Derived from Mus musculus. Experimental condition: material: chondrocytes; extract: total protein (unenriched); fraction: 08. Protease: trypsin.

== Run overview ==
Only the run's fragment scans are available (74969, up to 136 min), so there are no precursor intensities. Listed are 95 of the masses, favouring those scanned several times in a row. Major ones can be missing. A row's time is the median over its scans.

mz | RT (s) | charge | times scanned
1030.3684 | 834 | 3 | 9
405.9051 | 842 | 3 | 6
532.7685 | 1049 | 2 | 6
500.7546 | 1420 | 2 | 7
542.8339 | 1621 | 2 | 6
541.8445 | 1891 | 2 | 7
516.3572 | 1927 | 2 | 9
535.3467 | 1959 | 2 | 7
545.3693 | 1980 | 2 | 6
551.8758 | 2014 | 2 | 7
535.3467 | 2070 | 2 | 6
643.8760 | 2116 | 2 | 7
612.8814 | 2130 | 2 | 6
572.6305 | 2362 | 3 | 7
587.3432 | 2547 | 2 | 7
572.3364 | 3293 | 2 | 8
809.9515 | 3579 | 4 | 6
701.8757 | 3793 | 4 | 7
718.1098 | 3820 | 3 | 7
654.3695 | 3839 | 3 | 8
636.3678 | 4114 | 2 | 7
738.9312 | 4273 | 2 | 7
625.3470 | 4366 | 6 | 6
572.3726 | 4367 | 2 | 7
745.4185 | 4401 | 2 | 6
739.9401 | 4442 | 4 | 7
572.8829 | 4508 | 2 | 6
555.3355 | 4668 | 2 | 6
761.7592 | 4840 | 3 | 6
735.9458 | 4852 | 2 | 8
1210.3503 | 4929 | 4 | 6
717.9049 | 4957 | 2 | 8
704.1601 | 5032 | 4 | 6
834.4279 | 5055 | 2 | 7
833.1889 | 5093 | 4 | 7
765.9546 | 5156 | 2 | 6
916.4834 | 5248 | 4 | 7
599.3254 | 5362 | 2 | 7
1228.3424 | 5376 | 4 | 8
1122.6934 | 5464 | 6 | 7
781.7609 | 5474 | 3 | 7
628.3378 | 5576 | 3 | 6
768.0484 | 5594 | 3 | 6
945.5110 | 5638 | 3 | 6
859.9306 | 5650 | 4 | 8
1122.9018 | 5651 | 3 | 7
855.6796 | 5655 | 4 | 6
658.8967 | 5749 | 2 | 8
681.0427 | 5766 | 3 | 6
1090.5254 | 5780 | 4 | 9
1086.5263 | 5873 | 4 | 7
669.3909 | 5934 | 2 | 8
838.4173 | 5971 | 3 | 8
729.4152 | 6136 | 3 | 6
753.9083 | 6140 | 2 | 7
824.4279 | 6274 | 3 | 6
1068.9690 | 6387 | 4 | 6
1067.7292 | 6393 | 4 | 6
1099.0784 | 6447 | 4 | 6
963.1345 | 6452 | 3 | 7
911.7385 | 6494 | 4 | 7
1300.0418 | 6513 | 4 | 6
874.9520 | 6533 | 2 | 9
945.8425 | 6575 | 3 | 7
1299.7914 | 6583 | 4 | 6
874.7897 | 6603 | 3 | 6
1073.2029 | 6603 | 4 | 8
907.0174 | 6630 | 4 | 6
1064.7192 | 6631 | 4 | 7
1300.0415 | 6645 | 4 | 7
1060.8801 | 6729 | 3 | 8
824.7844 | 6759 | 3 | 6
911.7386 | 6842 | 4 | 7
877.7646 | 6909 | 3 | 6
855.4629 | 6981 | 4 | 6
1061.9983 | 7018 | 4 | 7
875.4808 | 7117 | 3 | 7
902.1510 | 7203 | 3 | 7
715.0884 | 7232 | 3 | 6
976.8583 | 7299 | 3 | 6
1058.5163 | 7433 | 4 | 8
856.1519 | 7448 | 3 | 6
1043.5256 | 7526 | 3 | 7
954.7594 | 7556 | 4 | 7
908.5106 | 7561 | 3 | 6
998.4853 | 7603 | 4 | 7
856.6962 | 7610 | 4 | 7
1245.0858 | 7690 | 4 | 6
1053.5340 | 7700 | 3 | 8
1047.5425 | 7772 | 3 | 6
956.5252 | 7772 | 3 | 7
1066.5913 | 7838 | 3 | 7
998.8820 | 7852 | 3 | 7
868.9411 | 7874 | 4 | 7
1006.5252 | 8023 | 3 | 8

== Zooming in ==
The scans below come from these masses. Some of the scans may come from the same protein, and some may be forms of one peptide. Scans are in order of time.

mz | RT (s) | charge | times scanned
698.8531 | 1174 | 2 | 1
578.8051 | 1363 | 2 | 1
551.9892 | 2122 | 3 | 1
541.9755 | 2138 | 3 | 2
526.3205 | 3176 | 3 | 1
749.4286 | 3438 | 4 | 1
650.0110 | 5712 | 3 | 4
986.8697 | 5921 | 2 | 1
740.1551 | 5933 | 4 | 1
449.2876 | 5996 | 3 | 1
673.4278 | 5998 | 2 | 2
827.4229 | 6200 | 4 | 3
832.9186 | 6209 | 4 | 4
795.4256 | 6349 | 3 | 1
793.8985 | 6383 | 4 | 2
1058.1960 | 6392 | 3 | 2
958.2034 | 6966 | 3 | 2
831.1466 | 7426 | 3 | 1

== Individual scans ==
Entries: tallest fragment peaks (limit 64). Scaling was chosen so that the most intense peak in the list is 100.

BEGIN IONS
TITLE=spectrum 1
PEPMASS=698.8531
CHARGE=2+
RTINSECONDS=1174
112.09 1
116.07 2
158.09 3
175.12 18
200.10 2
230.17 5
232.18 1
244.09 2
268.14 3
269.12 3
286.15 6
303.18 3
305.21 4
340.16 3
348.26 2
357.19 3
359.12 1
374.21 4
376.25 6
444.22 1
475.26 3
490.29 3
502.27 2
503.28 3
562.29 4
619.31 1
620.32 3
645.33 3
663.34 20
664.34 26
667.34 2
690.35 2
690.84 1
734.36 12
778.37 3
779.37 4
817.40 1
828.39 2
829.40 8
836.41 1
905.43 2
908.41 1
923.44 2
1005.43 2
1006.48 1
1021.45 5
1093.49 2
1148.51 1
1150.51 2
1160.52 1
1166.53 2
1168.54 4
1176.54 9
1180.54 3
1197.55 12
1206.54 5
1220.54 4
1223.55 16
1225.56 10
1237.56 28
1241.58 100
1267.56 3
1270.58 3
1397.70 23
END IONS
Interpretation: (+304.21)-ANEDTSTAQR
Conf.: almost certain
Other possibilities: none close
Source protein: a variant or close relative of Ras GTPase-activating-like protein IQGAP1 (Iqgap1, Q9JKF1)
Ions assigned: 112.09 [imm R-NH3] | 158.09 [y1-NH3] | 175.12 [y1] | 286.15 [y2-NH3] | 303.18 [y2] | 305.21 [cleaved tag] | 348.26 [a1] | 357.19 [y3-NH3] | 359.12 [int NED] | 374.21 [y3] | 376.25 [b1] | 475.26 [y4] | 490.29 [b2] | 562.29 [y5] | 645.33 [y6-H2O] | 663.34 [y6] | 734.36 [b4] | 778.37 [y7] | 817.40 [b5-H2O] | 1021.45 [y9]

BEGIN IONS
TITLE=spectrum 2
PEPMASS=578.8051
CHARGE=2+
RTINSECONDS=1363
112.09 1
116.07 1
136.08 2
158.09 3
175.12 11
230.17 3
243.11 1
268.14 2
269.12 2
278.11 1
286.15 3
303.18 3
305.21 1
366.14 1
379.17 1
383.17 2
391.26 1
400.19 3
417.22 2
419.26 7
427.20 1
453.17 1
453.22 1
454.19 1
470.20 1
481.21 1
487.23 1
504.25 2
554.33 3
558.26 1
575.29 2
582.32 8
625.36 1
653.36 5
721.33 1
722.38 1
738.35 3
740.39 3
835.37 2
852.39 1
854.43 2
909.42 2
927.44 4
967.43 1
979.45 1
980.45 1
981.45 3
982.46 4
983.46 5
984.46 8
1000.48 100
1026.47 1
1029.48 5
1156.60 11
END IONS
Interpretation: (+304.21)-NYASNQR
Conf.: almost certain
Other possibilities: none close
Source protein: Ras GTPase-activating-like protein IQGAP1 (Iqgap1, Q9JKF1) (or a close relative)
Ions assigned: 112.09 [imm R-NH3] | 136.08 [imm Y] | 158.09 [y1-NH3] | 175.12 [y1] | 286.15 [y2-NH3] | 303.18 [y2] | 305.21 [cleaved tag] | 391.26 [a1] | 400.19 [y3-NH3] | 417.22 [y3] | 419.26 [b1] | 487.23 [y4-NH3] | 504.25 [y4] | 554.33 [a2] | 558.26 [y5-NH3] | 575.29 [y5] | 582.32 [b2] | 625.36 [a3] | 653.36 [b3] | 721.33 [y6-NH3] | 722.38 [b4-H2O] | 738.35 [y6] | 740.39 [b4] | 854.43 [b5] | 1156.60 [prec]

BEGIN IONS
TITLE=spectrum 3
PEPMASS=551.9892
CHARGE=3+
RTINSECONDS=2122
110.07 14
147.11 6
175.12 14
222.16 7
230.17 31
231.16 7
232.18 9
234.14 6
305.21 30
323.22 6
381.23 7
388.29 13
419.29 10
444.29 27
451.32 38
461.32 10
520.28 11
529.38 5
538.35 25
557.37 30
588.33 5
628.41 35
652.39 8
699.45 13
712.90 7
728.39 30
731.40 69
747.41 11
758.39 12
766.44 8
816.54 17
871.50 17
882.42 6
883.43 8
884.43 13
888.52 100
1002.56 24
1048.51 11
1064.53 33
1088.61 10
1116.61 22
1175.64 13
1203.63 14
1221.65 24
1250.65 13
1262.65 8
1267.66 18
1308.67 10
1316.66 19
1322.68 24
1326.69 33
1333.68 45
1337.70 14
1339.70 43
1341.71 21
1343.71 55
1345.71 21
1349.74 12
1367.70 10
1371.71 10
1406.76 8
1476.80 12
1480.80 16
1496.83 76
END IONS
Interpretation: (+304.21)-RLAAGDNNSK(+304.21)
Conf.: almost certain
Other possibilities: none close
Source protein: Ras GTPase-activating-like protein IQGAP1 (Iqgap1, Q9JKF1)
Ions assigned: 231.16 [b1++] | 305.21 [cleaved tag] | 323.22 [b3++] | 451.32 [y1] | 461.32 [b1] | 538.35 [y2] | 557.37 [b2-NH3] | 588.33 [y9-H2O++] | 628.41 [b3-NH3] | 652.39 [y3] | 699.45 [b4-NH3] | 766.44 [y4] | 871.50 [b6-NH3] | 888.52 [b6] | 1002.56 [b7] | 1088.61 [a8] | 1116.61 [b8] | 1175.64 [y9-H2O] | 1203.63 [b9]

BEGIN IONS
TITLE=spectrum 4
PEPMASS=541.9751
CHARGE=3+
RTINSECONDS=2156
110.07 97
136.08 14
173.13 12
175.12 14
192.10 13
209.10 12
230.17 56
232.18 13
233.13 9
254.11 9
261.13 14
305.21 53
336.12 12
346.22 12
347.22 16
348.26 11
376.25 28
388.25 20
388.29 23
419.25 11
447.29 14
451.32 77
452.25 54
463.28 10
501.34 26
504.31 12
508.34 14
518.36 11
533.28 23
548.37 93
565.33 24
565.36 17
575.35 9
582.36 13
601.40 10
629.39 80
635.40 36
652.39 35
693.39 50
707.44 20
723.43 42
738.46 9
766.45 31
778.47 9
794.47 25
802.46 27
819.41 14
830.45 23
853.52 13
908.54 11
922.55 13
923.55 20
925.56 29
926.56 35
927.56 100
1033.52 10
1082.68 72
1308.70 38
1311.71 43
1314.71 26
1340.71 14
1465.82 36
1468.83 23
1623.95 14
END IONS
Interpretation: (+304.21)-M(+15.99)LQHAASNK(+304.21)
Conf.: almost certain
Other possibilities: none close
Source protein: Ras GTPase-activating-like protein IQGAP1 (Iqgap1, Q9JKF1)
Ions assigned: 110.07 [imm H] | 305.21 [cleaved tag] | 451.32 [y1] | 452.25 [b1] | 501.34 [b2-CH4SO] | 565.33 [b2] | 565.36 [y2] | 629.39 [b3-CH4SO] | 652.39 [y3] | 693.39 [b3] | 723.43 [y4] | 766.45 [b4-CH4SO] | 794.47 [y5] | 802.46 [a4] | 830.45 [b4]

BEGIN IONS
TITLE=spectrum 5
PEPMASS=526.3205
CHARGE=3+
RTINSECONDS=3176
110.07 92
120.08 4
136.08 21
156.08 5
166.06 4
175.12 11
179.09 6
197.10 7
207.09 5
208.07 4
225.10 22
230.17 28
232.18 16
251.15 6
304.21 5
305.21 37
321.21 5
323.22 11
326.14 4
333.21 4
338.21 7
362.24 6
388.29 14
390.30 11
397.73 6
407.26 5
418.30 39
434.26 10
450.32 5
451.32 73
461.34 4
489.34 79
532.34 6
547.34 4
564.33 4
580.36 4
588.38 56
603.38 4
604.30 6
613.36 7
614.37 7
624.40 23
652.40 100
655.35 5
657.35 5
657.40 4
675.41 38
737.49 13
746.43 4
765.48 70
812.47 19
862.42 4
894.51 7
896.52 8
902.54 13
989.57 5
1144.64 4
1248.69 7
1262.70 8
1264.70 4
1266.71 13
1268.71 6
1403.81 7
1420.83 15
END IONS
Interpretation: (+304.21)-LAYLHSHK(+304.21)
Conf.: almost certain
Other possibilities: none close
Source protein: Ras GTPase-activating-like protein IQGAP1 (Iqgap1, Q9JKF1)
Ions assigned: 110.07 [imm H] | 136.08 [imm Y] | 197.10 [int HS-CO] | 207.09 [int HS-H2O] | 225.10 [int HS] | 251.15 [int LH] | 305.21 [cleaved tag] | 338.21 [y3++] | 390.30 [a1] | 397.73 [y4-H2O++] | 418.30 [b1] | 451.32 [y1] | 461.34 [a2] | 489.34 [b2] | 588.38 [y2] | 624.40 [a3] | 652.40 [b3] | 657.40 [y3-H2O] | 675.41 [y3] | 737.49 [a4] | 765.48 [b4] | 812.47 [y4] | 902.54 [b5] | 989.57 [b6]

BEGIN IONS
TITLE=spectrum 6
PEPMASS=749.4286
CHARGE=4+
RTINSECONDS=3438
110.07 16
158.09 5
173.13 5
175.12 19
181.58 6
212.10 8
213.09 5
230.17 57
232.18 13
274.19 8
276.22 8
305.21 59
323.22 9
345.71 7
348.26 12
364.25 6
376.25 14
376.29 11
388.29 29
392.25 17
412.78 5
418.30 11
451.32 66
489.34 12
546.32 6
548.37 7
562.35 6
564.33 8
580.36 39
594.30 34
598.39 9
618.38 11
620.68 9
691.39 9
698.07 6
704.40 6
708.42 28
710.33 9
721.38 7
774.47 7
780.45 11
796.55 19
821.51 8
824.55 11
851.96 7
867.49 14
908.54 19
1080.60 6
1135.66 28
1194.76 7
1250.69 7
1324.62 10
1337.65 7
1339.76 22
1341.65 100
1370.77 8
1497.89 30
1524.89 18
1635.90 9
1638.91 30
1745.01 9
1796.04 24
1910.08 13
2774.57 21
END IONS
Interpretation: (+304.21)-SK(+304.21)PM(+15.99)K(+304.21)EDN(+0.98)NLSLQEK(+304.21)
Conf.: about even
Other possibilities: (+304.21)-SK(+304.21)PM(+15.99)K(+304.21)EDNN(+0.98)LSLQEK(+304.21) (less likely); (+304.21)-SK(+304.21)P(+15.99)MK(+304.21)EDN(+0.98)NLSLQEK(+304.21) (less likely)
Source protein: Ras GTPase-activating-like protein IQGAP1 (Iqgap1, Q9JKF1)
Ions assigned, assuming the first: 305.21 [cleaved tag] | 345.71 [y3-H2O++] | 364.25 [a1] | 392.25 [b1] | 412.78 [b2++] | 451.32 [y1] | 562.35 [y2-H2O] | 580.36 [y2] | 620.68 [b8+++] | 691.39 [y3-NH3] | 708.42 [y3] | 796.55 [a2] | 821.51 [y4] | 824.55 [b2] | 908.54 [y5] | 1135.66 [y7] | 1250.69 [y8] | 1745.01 [b7] | 1796.04 [b8-CH4SO] | 1910.08 [b9-CH4SO]

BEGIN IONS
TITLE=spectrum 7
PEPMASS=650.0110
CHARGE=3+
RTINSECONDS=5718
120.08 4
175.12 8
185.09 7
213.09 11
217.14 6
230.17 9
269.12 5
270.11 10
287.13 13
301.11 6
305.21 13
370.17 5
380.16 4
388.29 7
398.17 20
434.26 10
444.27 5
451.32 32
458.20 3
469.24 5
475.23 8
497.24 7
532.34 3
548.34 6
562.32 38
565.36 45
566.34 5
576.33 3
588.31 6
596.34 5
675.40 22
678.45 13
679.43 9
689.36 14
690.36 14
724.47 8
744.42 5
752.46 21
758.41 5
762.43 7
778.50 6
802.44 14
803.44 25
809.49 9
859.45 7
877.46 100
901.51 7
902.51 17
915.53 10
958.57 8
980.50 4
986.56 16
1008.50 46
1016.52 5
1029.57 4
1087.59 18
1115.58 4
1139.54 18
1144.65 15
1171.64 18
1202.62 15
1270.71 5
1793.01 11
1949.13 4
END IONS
Interpretation: (+304.21)-EQLSDMMMINK(+304.21)
Conf.: almost certain
Other possibilities: none close
Source protein: Ras GTPase-activating-like protein IQGAP1 (Iqgap1, Q9JKF1)
Ions assigned: 305.21 [cleaved tag] | 434.26 [b1] | 451.32 [y1] | 548.34 [y2-NH3] | 562.32 [b2] | 565.36 [y2] | 675.40 [b3] | 678.45 [y3] | 744.42 [b4-H2O] | 762.43 [b4] | 809.49 [y4] | 859.45 [b5-H2O] | 877.46 [b5] | 980.50 [a6] | 1008.50 [b6] | 1139.54 [b7]

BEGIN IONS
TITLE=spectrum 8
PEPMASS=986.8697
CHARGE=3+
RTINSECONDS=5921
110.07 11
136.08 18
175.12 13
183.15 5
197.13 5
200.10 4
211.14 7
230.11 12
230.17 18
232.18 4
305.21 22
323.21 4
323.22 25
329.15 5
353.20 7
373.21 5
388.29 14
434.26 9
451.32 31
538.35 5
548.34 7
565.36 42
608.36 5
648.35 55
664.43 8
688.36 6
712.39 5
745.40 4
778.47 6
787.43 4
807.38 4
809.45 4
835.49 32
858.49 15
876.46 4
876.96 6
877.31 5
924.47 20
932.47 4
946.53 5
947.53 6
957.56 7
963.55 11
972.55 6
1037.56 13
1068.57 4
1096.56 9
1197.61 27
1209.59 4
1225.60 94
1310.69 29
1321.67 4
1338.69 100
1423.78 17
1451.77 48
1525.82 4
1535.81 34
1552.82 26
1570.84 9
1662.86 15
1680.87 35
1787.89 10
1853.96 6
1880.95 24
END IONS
Interpretation: (+304.21)-ERDVYEELLTQAEIQGNVNK(+304.21) at M+2
Conf.: almost certain
Other possibilities: none close
Source protein: Ras GTPase-activating-like protein IQGAP1 (Iqgap1, Q9JKF1)
Ions assigned: 136.08 [imm Y] | 200.10 [int QA] | 230.11 [int TQ] | 305.21 [cleaved tag] | 329.15 [int QAE] | 353.20 [b3++] | 434.26 [b1] | 451.32 [y1] | 548.34 [y2-NH3] | 565.36 [y2] | 664.43 [y3] | 688.36 [b3-NH3] | 778.47 [y4] | 787.43 [b4-NH3] | 835.49 [y5] | 876.46 [b12++] | 876.96 [b12++ iso1] | 932.47 [b13-NH3++] | 946.53 [y6-NH3] | 947.53 [y6-NH3 iso1] | 963.55 [y6] | 1068.57 [y16-NH3++] | 1096.56 [b6] | 1197.61 [a7] | 1225.60 [b7] | 1310.69 [a8] | 1321.67 [b8-NH3] | 1338.69 [b8] | 1423.78 [a9] | 1451.77 [b9] | 1552.82 [b10] | 1662.86 [b11-H2O] | 1680.87 [b11] | 1880.95 [b13]

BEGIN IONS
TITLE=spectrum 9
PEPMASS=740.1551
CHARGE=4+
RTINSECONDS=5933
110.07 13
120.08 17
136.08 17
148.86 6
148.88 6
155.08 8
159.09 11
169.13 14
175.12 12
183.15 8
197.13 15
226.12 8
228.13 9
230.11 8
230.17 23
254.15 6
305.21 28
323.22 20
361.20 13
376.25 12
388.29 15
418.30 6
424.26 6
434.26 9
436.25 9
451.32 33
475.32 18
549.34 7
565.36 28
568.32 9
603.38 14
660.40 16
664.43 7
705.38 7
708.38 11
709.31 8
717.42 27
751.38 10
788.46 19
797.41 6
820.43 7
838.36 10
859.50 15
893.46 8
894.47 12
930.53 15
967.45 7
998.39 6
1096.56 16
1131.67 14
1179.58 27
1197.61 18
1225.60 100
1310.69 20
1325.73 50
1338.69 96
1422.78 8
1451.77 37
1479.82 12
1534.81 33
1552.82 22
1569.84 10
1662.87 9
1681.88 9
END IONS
Interpretation: (+304.21)-ERDVYEELLTQAEIQGNVNK(+304.21) at M+1
Conf.: almost certain
Other possibilities: none close
Source protein: Ras GTPase-activating-like protein IQGAP1 (Iqgap1, Q9JKF1)
Ions assigned: 136.08 [imm Y] | 305.21 [cleaved tag] | 434.26 [b1] | 451.32 [y1] | 565.36 [y2] | 664.43 [y3] | 705.38 [b3] | 1096.56 [b6] | 1197.61 [a7] | 1225.60 [b7] | 1310.69 [a8] | 1338.69 [b8] | 1451.77 [b9] | 1534.81 [b10-H2O] | 1552.82 [b10] | 1662.87 [b11-H2O]

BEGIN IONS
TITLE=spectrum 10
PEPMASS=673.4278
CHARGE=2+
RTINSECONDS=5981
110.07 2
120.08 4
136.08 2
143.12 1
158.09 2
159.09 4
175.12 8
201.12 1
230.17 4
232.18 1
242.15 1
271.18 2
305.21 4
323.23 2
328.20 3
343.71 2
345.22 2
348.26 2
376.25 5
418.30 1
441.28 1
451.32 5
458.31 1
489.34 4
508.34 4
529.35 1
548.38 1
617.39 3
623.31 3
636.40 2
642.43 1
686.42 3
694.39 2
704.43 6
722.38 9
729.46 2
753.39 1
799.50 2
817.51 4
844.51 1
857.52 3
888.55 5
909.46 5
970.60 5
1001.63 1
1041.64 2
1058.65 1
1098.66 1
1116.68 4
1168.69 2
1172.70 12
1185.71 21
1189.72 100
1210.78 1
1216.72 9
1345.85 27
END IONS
Interpretation: (+304.21)-ALQSLALGLR
Conf.: almost certain
Other possibilities: none close
Source protein: Ras GTPase-activating-like protein IQGAP1 (Iqgap1, Q9JKF1)
Ions assigned: 158.09 [y1-NH3] | 175.12 [y1] | 242.15 [int ALG] | 271.18 [y2-NH3] | 305.21 [cleaved tag] | 328.20 [y3-NH3] | 345.22 [y3] | 348.26 [a1] | 376.25 [b1] | 441.28 [y4-NH3] | 458.31 [y4] | 489.34 [b2] | 529.35 [y5] | 617.39 [b3] | 642.43 [y6] | 686.42 [b4-H2O] | 704.43 [b4] | 729.46 [y7] | 799.50 [b5-H2O] | 817.51 [b5] | 857.52 [y8] | 888.55 [b6] | 970.60 [y9] | 1001.63 [b7] | 1058.65 [b8] | 1345.85 [prec]

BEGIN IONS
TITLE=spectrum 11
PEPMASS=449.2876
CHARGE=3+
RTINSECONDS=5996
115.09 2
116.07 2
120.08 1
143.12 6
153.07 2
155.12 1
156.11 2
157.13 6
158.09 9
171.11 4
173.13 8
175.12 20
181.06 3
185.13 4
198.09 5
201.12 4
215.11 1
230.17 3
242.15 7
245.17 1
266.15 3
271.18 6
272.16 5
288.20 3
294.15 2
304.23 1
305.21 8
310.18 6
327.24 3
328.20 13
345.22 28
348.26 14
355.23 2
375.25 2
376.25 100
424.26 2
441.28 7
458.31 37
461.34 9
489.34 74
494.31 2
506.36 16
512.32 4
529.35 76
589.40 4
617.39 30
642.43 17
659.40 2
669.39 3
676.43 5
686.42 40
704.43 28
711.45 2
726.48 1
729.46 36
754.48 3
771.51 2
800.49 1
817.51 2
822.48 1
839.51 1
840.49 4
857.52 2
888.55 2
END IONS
Same neutral mass as scan 10, in a different charge state and at about the same time. Recurring here: that scan's b6, y1, y3, y4, y5, y6, y7 and y8.
Interpretation: (+304.21)-ALQSLALGLR
Conf.: almost certain
Other possibilities: none close
Source protein: Ras GTPase-activating-like protein IQGAP1 (Iqgap1, Q9JKF1)
Ions assigned: 143.12 [int LG-CO] | 157.13 [int LA-CO] | 158.09 [y1-NH3] | 171.11 [int LG] | 173.13 [int SL-CO] | 175.12 [y1] | 185.13 [int LA] | 201.12 [int SL] | 242.15 [int LQ] | 271.18 [y2-NH3] | 272.16 [int SLA] | 288.20 [y2] | 305.21 [cleaved tag] | 328.20 [y3-NH3] | 345.22 [y3] | 348.26 [a1] | 355.23 [int LALG] | 376.25 [b1] | 441.28 [y4-NH3] | 458.31 [y4] | 461.34 [a2] | 489.34 [b2] | 512.32 [y5-NH3] | 529.35 [y5] | 589.40 [a3] | 617.39 [b3] | 642.43 [y6] | 676.43 [a4] | 686.42 [b4-H2O] | 704.43 [b4] | 711.45 [y7-H2O] | 729.46 [y7] | 800.49 [b5-NH3] | 817.51 [b5] | 839.51 [y8-H2O] | 840.49 [y8-NH3] | 857.52 [y8] | 888.55 [b6]

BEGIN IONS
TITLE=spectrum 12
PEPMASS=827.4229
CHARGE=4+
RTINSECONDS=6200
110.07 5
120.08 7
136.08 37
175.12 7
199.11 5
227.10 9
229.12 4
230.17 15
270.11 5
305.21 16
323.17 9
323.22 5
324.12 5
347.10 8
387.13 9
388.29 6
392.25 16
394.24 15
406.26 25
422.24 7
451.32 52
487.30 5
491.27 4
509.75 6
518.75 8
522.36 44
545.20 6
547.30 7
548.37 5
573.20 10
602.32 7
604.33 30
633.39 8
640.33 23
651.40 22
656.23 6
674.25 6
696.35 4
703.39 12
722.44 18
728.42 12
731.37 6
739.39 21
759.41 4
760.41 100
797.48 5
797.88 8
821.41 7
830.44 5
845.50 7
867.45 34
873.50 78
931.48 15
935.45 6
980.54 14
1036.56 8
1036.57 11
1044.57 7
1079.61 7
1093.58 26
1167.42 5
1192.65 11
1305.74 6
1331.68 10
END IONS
Interpretation: (+304.21)-SPDVGLYGVIPEC(+57.02)GETYQSDLAEAK(+304.21)
Conf.: almost certain
Other possibilities: none close
Source protein: Ras GTPase-activating-like protein IQGAP1 (Iqgap1, Q9JKF1)
Ions assigned: 136.08 [imm Y] | 199.11 [int PE-CO] | 227.10 [int PE] | 229.12 [int DL] | 305.21 [cleaved tag] | 347.10 [int EC(+57.02)G] | 387.13 [int PEC(+57.02)] | 392.25 [b1] | 451.32 [y1] | 522.36 [y2] | 573.20 [int PEC(+57.02)GE] | 604.33 [b3] | 633.39 [y3-H2O] | 651.40 [y3] | 674.25 [int PEC(+57.02)GET] | 703.39 [b4] | 722.44 [y4] | 760.41 [b5] | 845.50 [a6] | 873.50 [b6] | 1036.56 [b7] | 1093.58 [b8] | 1192.65 [b9] | 1305.74 [b10]
Probably co-isolated: (+304.21)-WNTDNTLGTEITVEDQLAR [z=3] - 175.12 [y1] | 487.30 [y4] | 602.32 [y5] | 731.37 [y6] | 821.41 [b4] | 830.44 [y7] | 931.48 [y8] | 935.45 [b5] | 1044.57 [y9] | 1331.68 [y12]

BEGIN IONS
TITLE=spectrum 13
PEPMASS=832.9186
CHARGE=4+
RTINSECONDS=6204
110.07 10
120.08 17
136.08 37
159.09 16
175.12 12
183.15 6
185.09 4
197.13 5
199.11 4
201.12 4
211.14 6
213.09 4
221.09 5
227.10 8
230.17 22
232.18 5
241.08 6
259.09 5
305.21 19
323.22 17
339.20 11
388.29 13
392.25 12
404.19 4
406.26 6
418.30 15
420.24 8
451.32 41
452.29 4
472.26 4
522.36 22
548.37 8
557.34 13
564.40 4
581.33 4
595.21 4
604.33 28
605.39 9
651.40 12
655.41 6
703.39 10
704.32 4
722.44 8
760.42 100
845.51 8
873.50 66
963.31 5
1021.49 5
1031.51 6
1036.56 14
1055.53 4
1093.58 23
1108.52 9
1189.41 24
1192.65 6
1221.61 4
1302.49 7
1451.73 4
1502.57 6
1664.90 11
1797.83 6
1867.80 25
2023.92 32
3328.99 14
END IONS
Relative to scan 12, the neutral mass is about 21.98 Da heavier. Shared peaks include scan 12's b6, b7, b8, b9, y1, y2, y3 and y4.
Interpretation: (+304.21)-SPDVGLYGVIPEC(+57.02)GETYQSDLAEAK(+304.21) + a sodium ion in place of a proton (+21.982 Da) (site open)
Conf.: highly likely
Other possibilities: none close
Source protein: Ras GTPase-activating-like protein IQGAP1 (Iqgap1, Q9JKF1)
Ions assigned: 136.08 [imm Y] | 183.15 [int IP-CO] | 185.09 [int PD-CO] | 199.11 [int PE-CO] | 211.14 [int IP] | 213.09 [int PD] | 221.09 [int YG] | 227.10 [int PE] | 305.21 [cleaved tag] | 392.25 [b1] | 451.32 [y1] | 522.36 [y2] | 604.33 [b3] | 651.40 [y3] | 703.39 [b4] | 722.44 [y4] | 760.42 [b5] | 845.51 [a6] | 873.50 [b6] | 1036.56 [b7] | 1093.58 [b8] | 1192.65 [b9] | 1451.73 [y10] | 1797.83 [y13] | 2023.92 [y15]

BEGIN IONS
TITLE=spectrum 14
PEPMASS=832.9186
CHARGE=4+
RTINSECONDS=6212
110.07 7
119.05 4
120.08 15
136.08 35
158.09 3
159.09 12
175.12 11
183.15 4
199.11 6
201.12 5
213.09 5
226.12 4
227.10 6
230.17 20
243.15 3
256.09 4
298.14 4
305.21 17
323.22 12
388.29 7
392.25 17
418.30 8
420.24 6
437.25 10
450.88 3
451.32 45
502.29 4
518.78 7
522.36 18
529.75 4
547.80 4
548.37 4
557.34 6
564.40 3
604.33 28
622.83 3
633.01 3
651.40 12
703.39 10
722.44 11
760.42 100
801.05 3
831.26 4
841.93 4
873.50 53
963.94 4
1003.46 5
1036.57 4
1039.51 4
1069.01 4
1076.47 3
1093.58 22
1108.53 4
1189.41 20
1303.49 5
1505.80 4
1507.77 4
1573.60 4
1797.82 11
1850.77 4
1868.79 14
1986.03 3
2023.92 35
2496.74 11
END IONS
The same precursor as scan 13 and at about the same time. A modification may sit on another residue here, which would move the fragments between the two sites. The peaks in common include scan 13's b7, b8, y1, y2, y3, y4, y13 and y15.
Interpretation: (+304.21)-SPDVGLYGVIPEC(+57.02)GETYQSDLAEAK(+304.21) plus a sodium ion in place of a proton (+21.982 Da), site not determined
Conf.: highly likely
Other possibilities: none close
Source protein: Ras GTPase-activating-like protein IQGAP1 (Iqgap1, Q9JKF1)
Ions assigned: 136.08 [imm Y] | 199.11 [int PE-CO] | 213.09 [int PD] | 227.10 [int PE] | 305.21 [cleaved tag] | 392.25 [b1] | 451.32 [y1] | 522.36 [y2] | 604.33 [b3] | 651.40 [y3] | 703.39 [b4] | 722.44 [y4] | 760.42 [b5] | 873.50 [b6] | 963.94 [y14++] | 1003.46 [y15-H2O++] | 1036.57 [b7] | 1069.01 [y16++] | 1093.58 [b8] | 1797.82 [y13] | 2023.92 [y15]

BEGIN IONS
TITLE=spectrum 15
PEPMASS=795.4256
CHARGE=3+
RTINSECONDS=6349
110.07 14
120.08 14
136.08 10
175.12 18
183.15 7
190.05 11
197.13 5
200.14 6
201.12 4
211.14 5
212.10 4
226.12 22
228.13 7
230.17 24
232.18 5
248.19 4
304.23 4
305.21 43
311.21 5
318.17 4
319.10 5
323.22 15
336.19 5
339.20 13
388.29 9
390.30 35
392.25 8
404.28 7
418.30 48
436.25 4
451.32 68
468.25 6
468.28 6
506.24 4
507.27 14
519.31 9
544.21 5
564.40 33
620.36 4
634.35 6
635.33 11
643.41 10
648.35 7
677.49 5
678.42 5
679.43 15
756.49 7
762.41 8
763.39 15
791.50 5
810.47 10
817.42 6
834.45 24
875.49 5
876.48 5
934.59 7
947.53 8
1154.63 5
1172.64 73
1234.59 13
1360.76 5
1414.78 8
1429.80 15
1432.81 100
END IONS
Interpretation: (+304.21)-SN(+0.98)QQLENDLNLMDIK(+304.21)
Conf.: almost certain
Other possibilities: none close
Source protein: Ras GTPase-activating-like protein IQGAP1 (Iqgap1, Q9JKF1)
Ions assigned: 305.21 [cleaved tag] | 392.25 [b1] | 451.32 [y1] | 507.27 [b2] | 564.40 [y2] | 635.33 [b3] | 679.43 [y3] | 763.39 [b4] | 810.47 [y4] | 876.48 [b5] | 1234.59 [b8]

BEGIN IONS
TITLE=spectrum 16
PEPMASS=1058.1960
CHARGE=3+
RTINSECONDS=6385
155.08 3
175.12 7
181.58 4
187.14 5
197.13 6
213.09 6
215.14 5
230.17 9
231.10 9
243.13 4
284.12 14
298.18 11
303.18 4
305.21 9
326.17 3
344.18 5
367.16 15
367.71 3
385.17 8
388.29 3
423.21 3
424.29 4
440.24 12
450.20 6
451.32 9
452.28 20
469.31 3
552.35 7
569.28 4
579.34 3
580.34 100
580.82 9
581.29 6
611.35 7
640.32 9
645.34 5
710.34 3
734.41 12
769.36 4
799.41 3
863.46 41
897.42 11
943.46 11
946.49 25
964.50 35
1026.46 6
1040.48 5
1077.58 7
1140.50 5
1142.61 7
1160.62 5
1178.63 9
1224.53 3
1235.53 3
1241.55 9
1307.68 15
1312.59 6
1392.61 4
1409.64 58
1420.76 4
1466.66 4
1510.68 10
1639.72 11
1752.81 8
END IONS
Interpretation: (+304.21)-FQPGETLTEILETPATNEQEAEHQR
Conf.: almost certain
Other possibilities: none close
Source protein: Ras GTPase-activating-like protein IQGAP1 (Iqgap1, Q9JKF1)
Ions assigned: 155.08 [int PG] | 175.12 [y1] | 187.14 [int TL-CO] | 197.13 [int TL-H2O] | 213.09 [int ET-H2O] | 215.14 [int TL] | 231.10 [int ET] | 243.13 [int EI] | 284.12 [int PGE] | 303.18 [y2] | 305.21 [cleaved tag] | 326.17 [int ETL-H2O] | 344.18 [int ETL] | 385.17 [int PGET] | 423.21 [y3-NH3] | 424.29 [a1] | 440.24 [y3] | 452.28 [b1] | 552.35 [a2] | 569.28 [y4] | 580.34 [b2] | 640.32 [y5] | 734.41 [b4] | 769.36 [y6] | 863.46 [b5] | 897.42 [y7] | 946.49 [b6-H2O] | 964.50 [b6] | 1026.46 [y8] | 1077.58 [b7] | 1140.50 [y9] | 1160.62 [b8-H2O] | 1178.63 [b8] | 1224.53 [y10-NH3] | 1241.55 [y10] | 1307.68 [b9] | 1312.59 [y11] | 1392.61 [y12-NH3] | 1409.64 [y12] | 1420.76 [b10] | 1510.68 [y13] | 1639.72 [y14] | 1752.81 [y15]

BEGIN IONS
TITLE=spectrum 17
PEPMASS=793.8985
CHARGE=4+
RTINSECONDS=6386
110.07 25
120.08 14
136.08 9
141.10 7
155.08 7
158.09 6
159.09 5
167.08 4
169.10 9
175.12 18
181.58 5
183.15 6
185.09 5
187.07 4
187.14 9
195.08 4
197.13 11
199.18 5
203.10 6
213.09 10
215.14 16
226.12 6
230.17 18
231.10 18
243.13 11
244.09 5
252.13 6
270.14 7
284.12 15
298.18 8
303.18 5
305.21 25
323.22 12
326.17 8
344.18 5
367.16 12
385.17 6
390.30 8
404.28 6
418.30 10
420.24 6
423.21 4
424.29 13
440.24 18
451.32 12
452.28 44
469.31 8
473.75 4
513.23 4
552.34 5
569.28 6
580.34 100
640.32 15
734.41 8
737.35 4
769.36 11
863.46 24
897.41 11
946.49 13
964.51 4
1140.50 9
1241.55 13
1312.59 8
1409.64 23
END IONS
Same neutral mass as scan 16, at another charge and at about the same time. Recurring here: scan 16's y4, y5, y6, y7, y9, y10, y11 and y12.
Interpretation: (+304.21)-FQPGETLTEILETPATNEQEAEHQR
Conf.: almost certain
Other possibilities: none close
Source protein: Ras GTPase-activating-like protein IQGAP1 (Iqgap1, Q9JKF1)
Ions assigned: 110.07 [imm H] | 120.08 [imm F] | 141.10 [int PA-CO] | 155.08 [int PG] | 158.09 [y1-NH3] | 169.10 [int PA] | 175.12 [y1] | 187.07 [int GE] | 187.14 [int TL-CO] | 197.13 [int TL-H2O] | 203.10 [int ET-CO] | 213.09 [int ET-H2O] | 215.14 [int TL] | 226.12 [int QP] | 231.10 [int ET] | 243.13 [int EI] | 244.09 [int NE] | 252.13 [int TPA-H2O] | 270.14 [int TPA] | 284.12 [int PGE] | 303.18 [y2] | 305.21 [cleaved tag] | 326.17 [int ETL-H2O] | 344.18 [int ETL] | 385.17 [int PGET] | 423.21 [y3-NH3] | 424.29 [a1] | 440.24 [y3] | 452.28 [b1] | 513.23 [int PATNE] | 552.34 [a2] | 569.28 [y4] | 580.34 [b2] | 640.32 [y5] | 734.41 [b4] | 769.36 [y6] | 863.46 [b5] | 897.41 [y7] | 946.49 [b6-H2O] | 964.51 [b6] | 1140.50 [y9] | 1241.55 [y10] | 1312.59 [y11] | 1409.64 [y12]

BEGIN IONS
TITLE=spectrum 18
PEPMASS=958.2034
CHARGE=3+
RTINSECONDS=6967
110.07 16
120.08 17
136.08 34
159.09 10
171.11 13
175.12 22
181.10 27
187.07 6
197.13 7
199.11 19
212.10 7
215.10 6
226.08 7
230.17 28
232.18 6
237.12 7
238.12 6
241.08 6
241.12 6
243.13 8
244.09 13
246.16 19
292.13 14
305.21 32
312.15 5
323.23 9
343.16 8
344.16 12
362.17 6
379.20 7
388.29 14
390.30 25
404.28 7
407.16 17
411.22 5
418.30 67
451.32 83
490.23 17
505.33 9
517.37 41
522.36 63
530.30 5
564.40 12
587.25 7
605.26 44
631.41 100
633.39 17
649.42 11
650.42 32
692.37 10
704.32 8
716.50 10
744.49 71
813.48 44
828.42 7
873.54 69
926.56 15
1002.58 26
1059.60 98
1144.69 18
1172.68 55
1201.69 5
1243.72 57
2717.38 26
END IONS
Interpretation: (+304.21)-LVNLEEGLAPTYQDVLYQAK(+304.21)
Conf.: almost certain
Other possibilities: none close
Source protein: Ras GTPase-activating-like protein IQGAP1 (Iqgap1, Q9JKF1)
Ions assigned: 136.08 [imm Y] | 171.11 [int GL] | 181.10 [int PT-H2O] | 187.07 [int EG] | 199.11 [int PT] | 215.10 [int DV] | 243.13 [int LE] | 244.09 [int QD] | 292.13 [int YQ] | 305.21 [cleaved tag] | 343.16 [int QDV] | 344.16 [int PTY-H2O] | 362.17 [int PTY] | 390.30 [a1] | 407.16 [int YQD] | 418.30 [b1] | 451.32 [y1] | 490.23 [int PTYQ] | 505.33 [y2-NH3] | 517.37 [b2] | 522.36 [y2] | 605.26 [int PTYQD] | 631.41 [b3] | 633.39 [y3-NH3] | 650.42 [y3] | 704.32 [int PTYQDV] | 716.50 [a4] | 744.49 [b4] | 813.48 [y4] | 873.54 [b5] | 926.56 [y5] | 1002.58 [b6] | 1059.60 [b7] | 1144.69 [a8] | 1172.68 [b8] | 1243.72 [b9]

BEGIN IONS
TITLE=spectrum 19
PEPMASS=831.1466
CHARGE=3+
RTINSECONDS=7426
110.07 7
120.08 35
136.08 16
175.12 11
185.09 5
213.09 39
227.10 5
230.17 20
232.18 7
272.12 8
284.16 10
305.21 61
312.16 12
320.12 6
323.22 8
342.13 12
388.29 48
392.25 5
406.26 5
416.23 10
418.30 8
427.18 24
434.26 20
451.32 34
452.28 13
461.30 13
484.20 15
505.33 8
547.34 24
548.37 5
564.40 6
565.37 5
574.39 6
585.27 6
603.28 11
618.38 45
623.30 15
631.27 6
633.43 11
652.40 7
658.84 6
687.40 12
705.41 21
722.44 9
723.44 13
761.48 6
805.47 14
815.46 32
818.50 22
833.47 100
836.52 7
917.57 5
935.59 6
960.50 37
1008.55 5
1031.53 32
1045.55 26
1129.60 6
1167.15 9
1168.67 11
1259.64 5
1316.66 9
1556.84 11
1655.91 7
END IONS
Interpretation: (+304.21)-FLSAIVSSVDK(+304.21)IPYGMR
Conf.: almost certain
Other possibilities: none close
Source protein: Ras GTPase-activating-like protein IQGAP1 (Iqgap1, Q9JKF1)
Ions assigned: 120.08 [imm F] | 136.08 [imm Y] | 175.12 [y1] | 305.21 [cleaved tag] | 312.16 [y5++] | 452.28 [b1] | 565.37 [b2] | 623.30 [y5] | 652.40 [b3] | 723.44 [b4] | 818.50 [b5-H2O] | 836.52 [b5] | 917.57 [b6-H2O] | 935.59 [b6] | 1168.67 [y7] | 1556.84 [y11] | 1655.91 [y12]

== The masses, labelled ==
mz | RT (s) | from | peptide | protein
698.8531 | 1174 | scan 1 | (+304.21)-ANEDTSTAQR | a variant or close relative of Iqgap1
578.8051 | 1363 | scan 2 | (+304.21)-NYASNQR | Iqgap1 (or a close relative)
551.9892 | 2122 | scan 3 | (+304.21)-RLAAGDNNSK(+304.21) | Iqgap1
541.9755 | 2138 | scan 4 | (+304.21)-M(+15.99)LQHAASNK(+304.21) | Iqgap1
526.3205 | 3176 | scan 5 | (+304.21)-LAYLHSHK(+304.21) | Iqgap1
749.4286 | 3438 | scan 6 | (+304.21)-SK(+304.21)PM(+15.99)K(+304.21)EDN(+0.98)NLSLQEK(+304.21) (site uncertain) | Iqgap1
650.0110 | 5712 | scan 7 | (+304.21)-EQLSDMMMINK(+304.21) | Iqgap1
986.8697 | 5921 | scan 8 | (+304.21)-ERDVYEELLTQAEIQGNVNK(+304.21) at M+2 | Iqgap1
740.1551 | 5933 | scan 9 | (+304.21)-ERDVYEELLTQAEIQGNVNK(+304.21) at M+1 | Iqgap1
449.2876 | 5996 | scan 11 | (+304.21)-ALQSLALGLR | Iqgap1
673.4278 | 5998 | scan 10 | (+304.21)-ALQSLALGLR | Iqgap1
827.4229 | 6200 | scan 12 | (+304.21)-SPDVGLYGVIPEC(+57.02)GETYQSDLAEAK(+304.21) | Iqgap1
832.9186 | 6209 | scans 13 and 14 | (+304.21)-SPDVGLYGVIPEC(+57.02)GETYQSDLAEAK(+304.21) plus a sodium ion in place of a proton (+21.982 Da), site not determined | Iqgap1
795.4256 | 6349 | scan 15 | (+304.21)-SN(+0.98)QQLENDLNLMDIK(+304.21) | Iqgap1
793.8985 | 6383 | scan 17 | (+304.21)-FQPGETLTEILETPATNEQEAEHQR | Iqgap1
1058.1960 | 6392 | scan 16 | (+304.21)-FQPGETLTEILETPATNEQEAEHQR | Iqgap1
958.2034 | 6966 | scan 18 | (+304.21)-LVNLEEGLAPTYQDVLYQAK(+304.21) | Iqgap1
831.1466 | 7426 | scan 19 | (+304.21)-FLSAIVSSVDK(+304.21)IPYGMR | Iqgap1

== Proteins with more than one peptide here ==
- Scans 1, 2, 3, 4, 5, 6, 7, 8, 9, 10, 11, 12, 13, 14, 15, 16, 17, 18 and 19: 14 peptides of Ras GTPase-activating-like protein IQGAP1 (Iqgap1, Q9JKF1) or of its close relatives.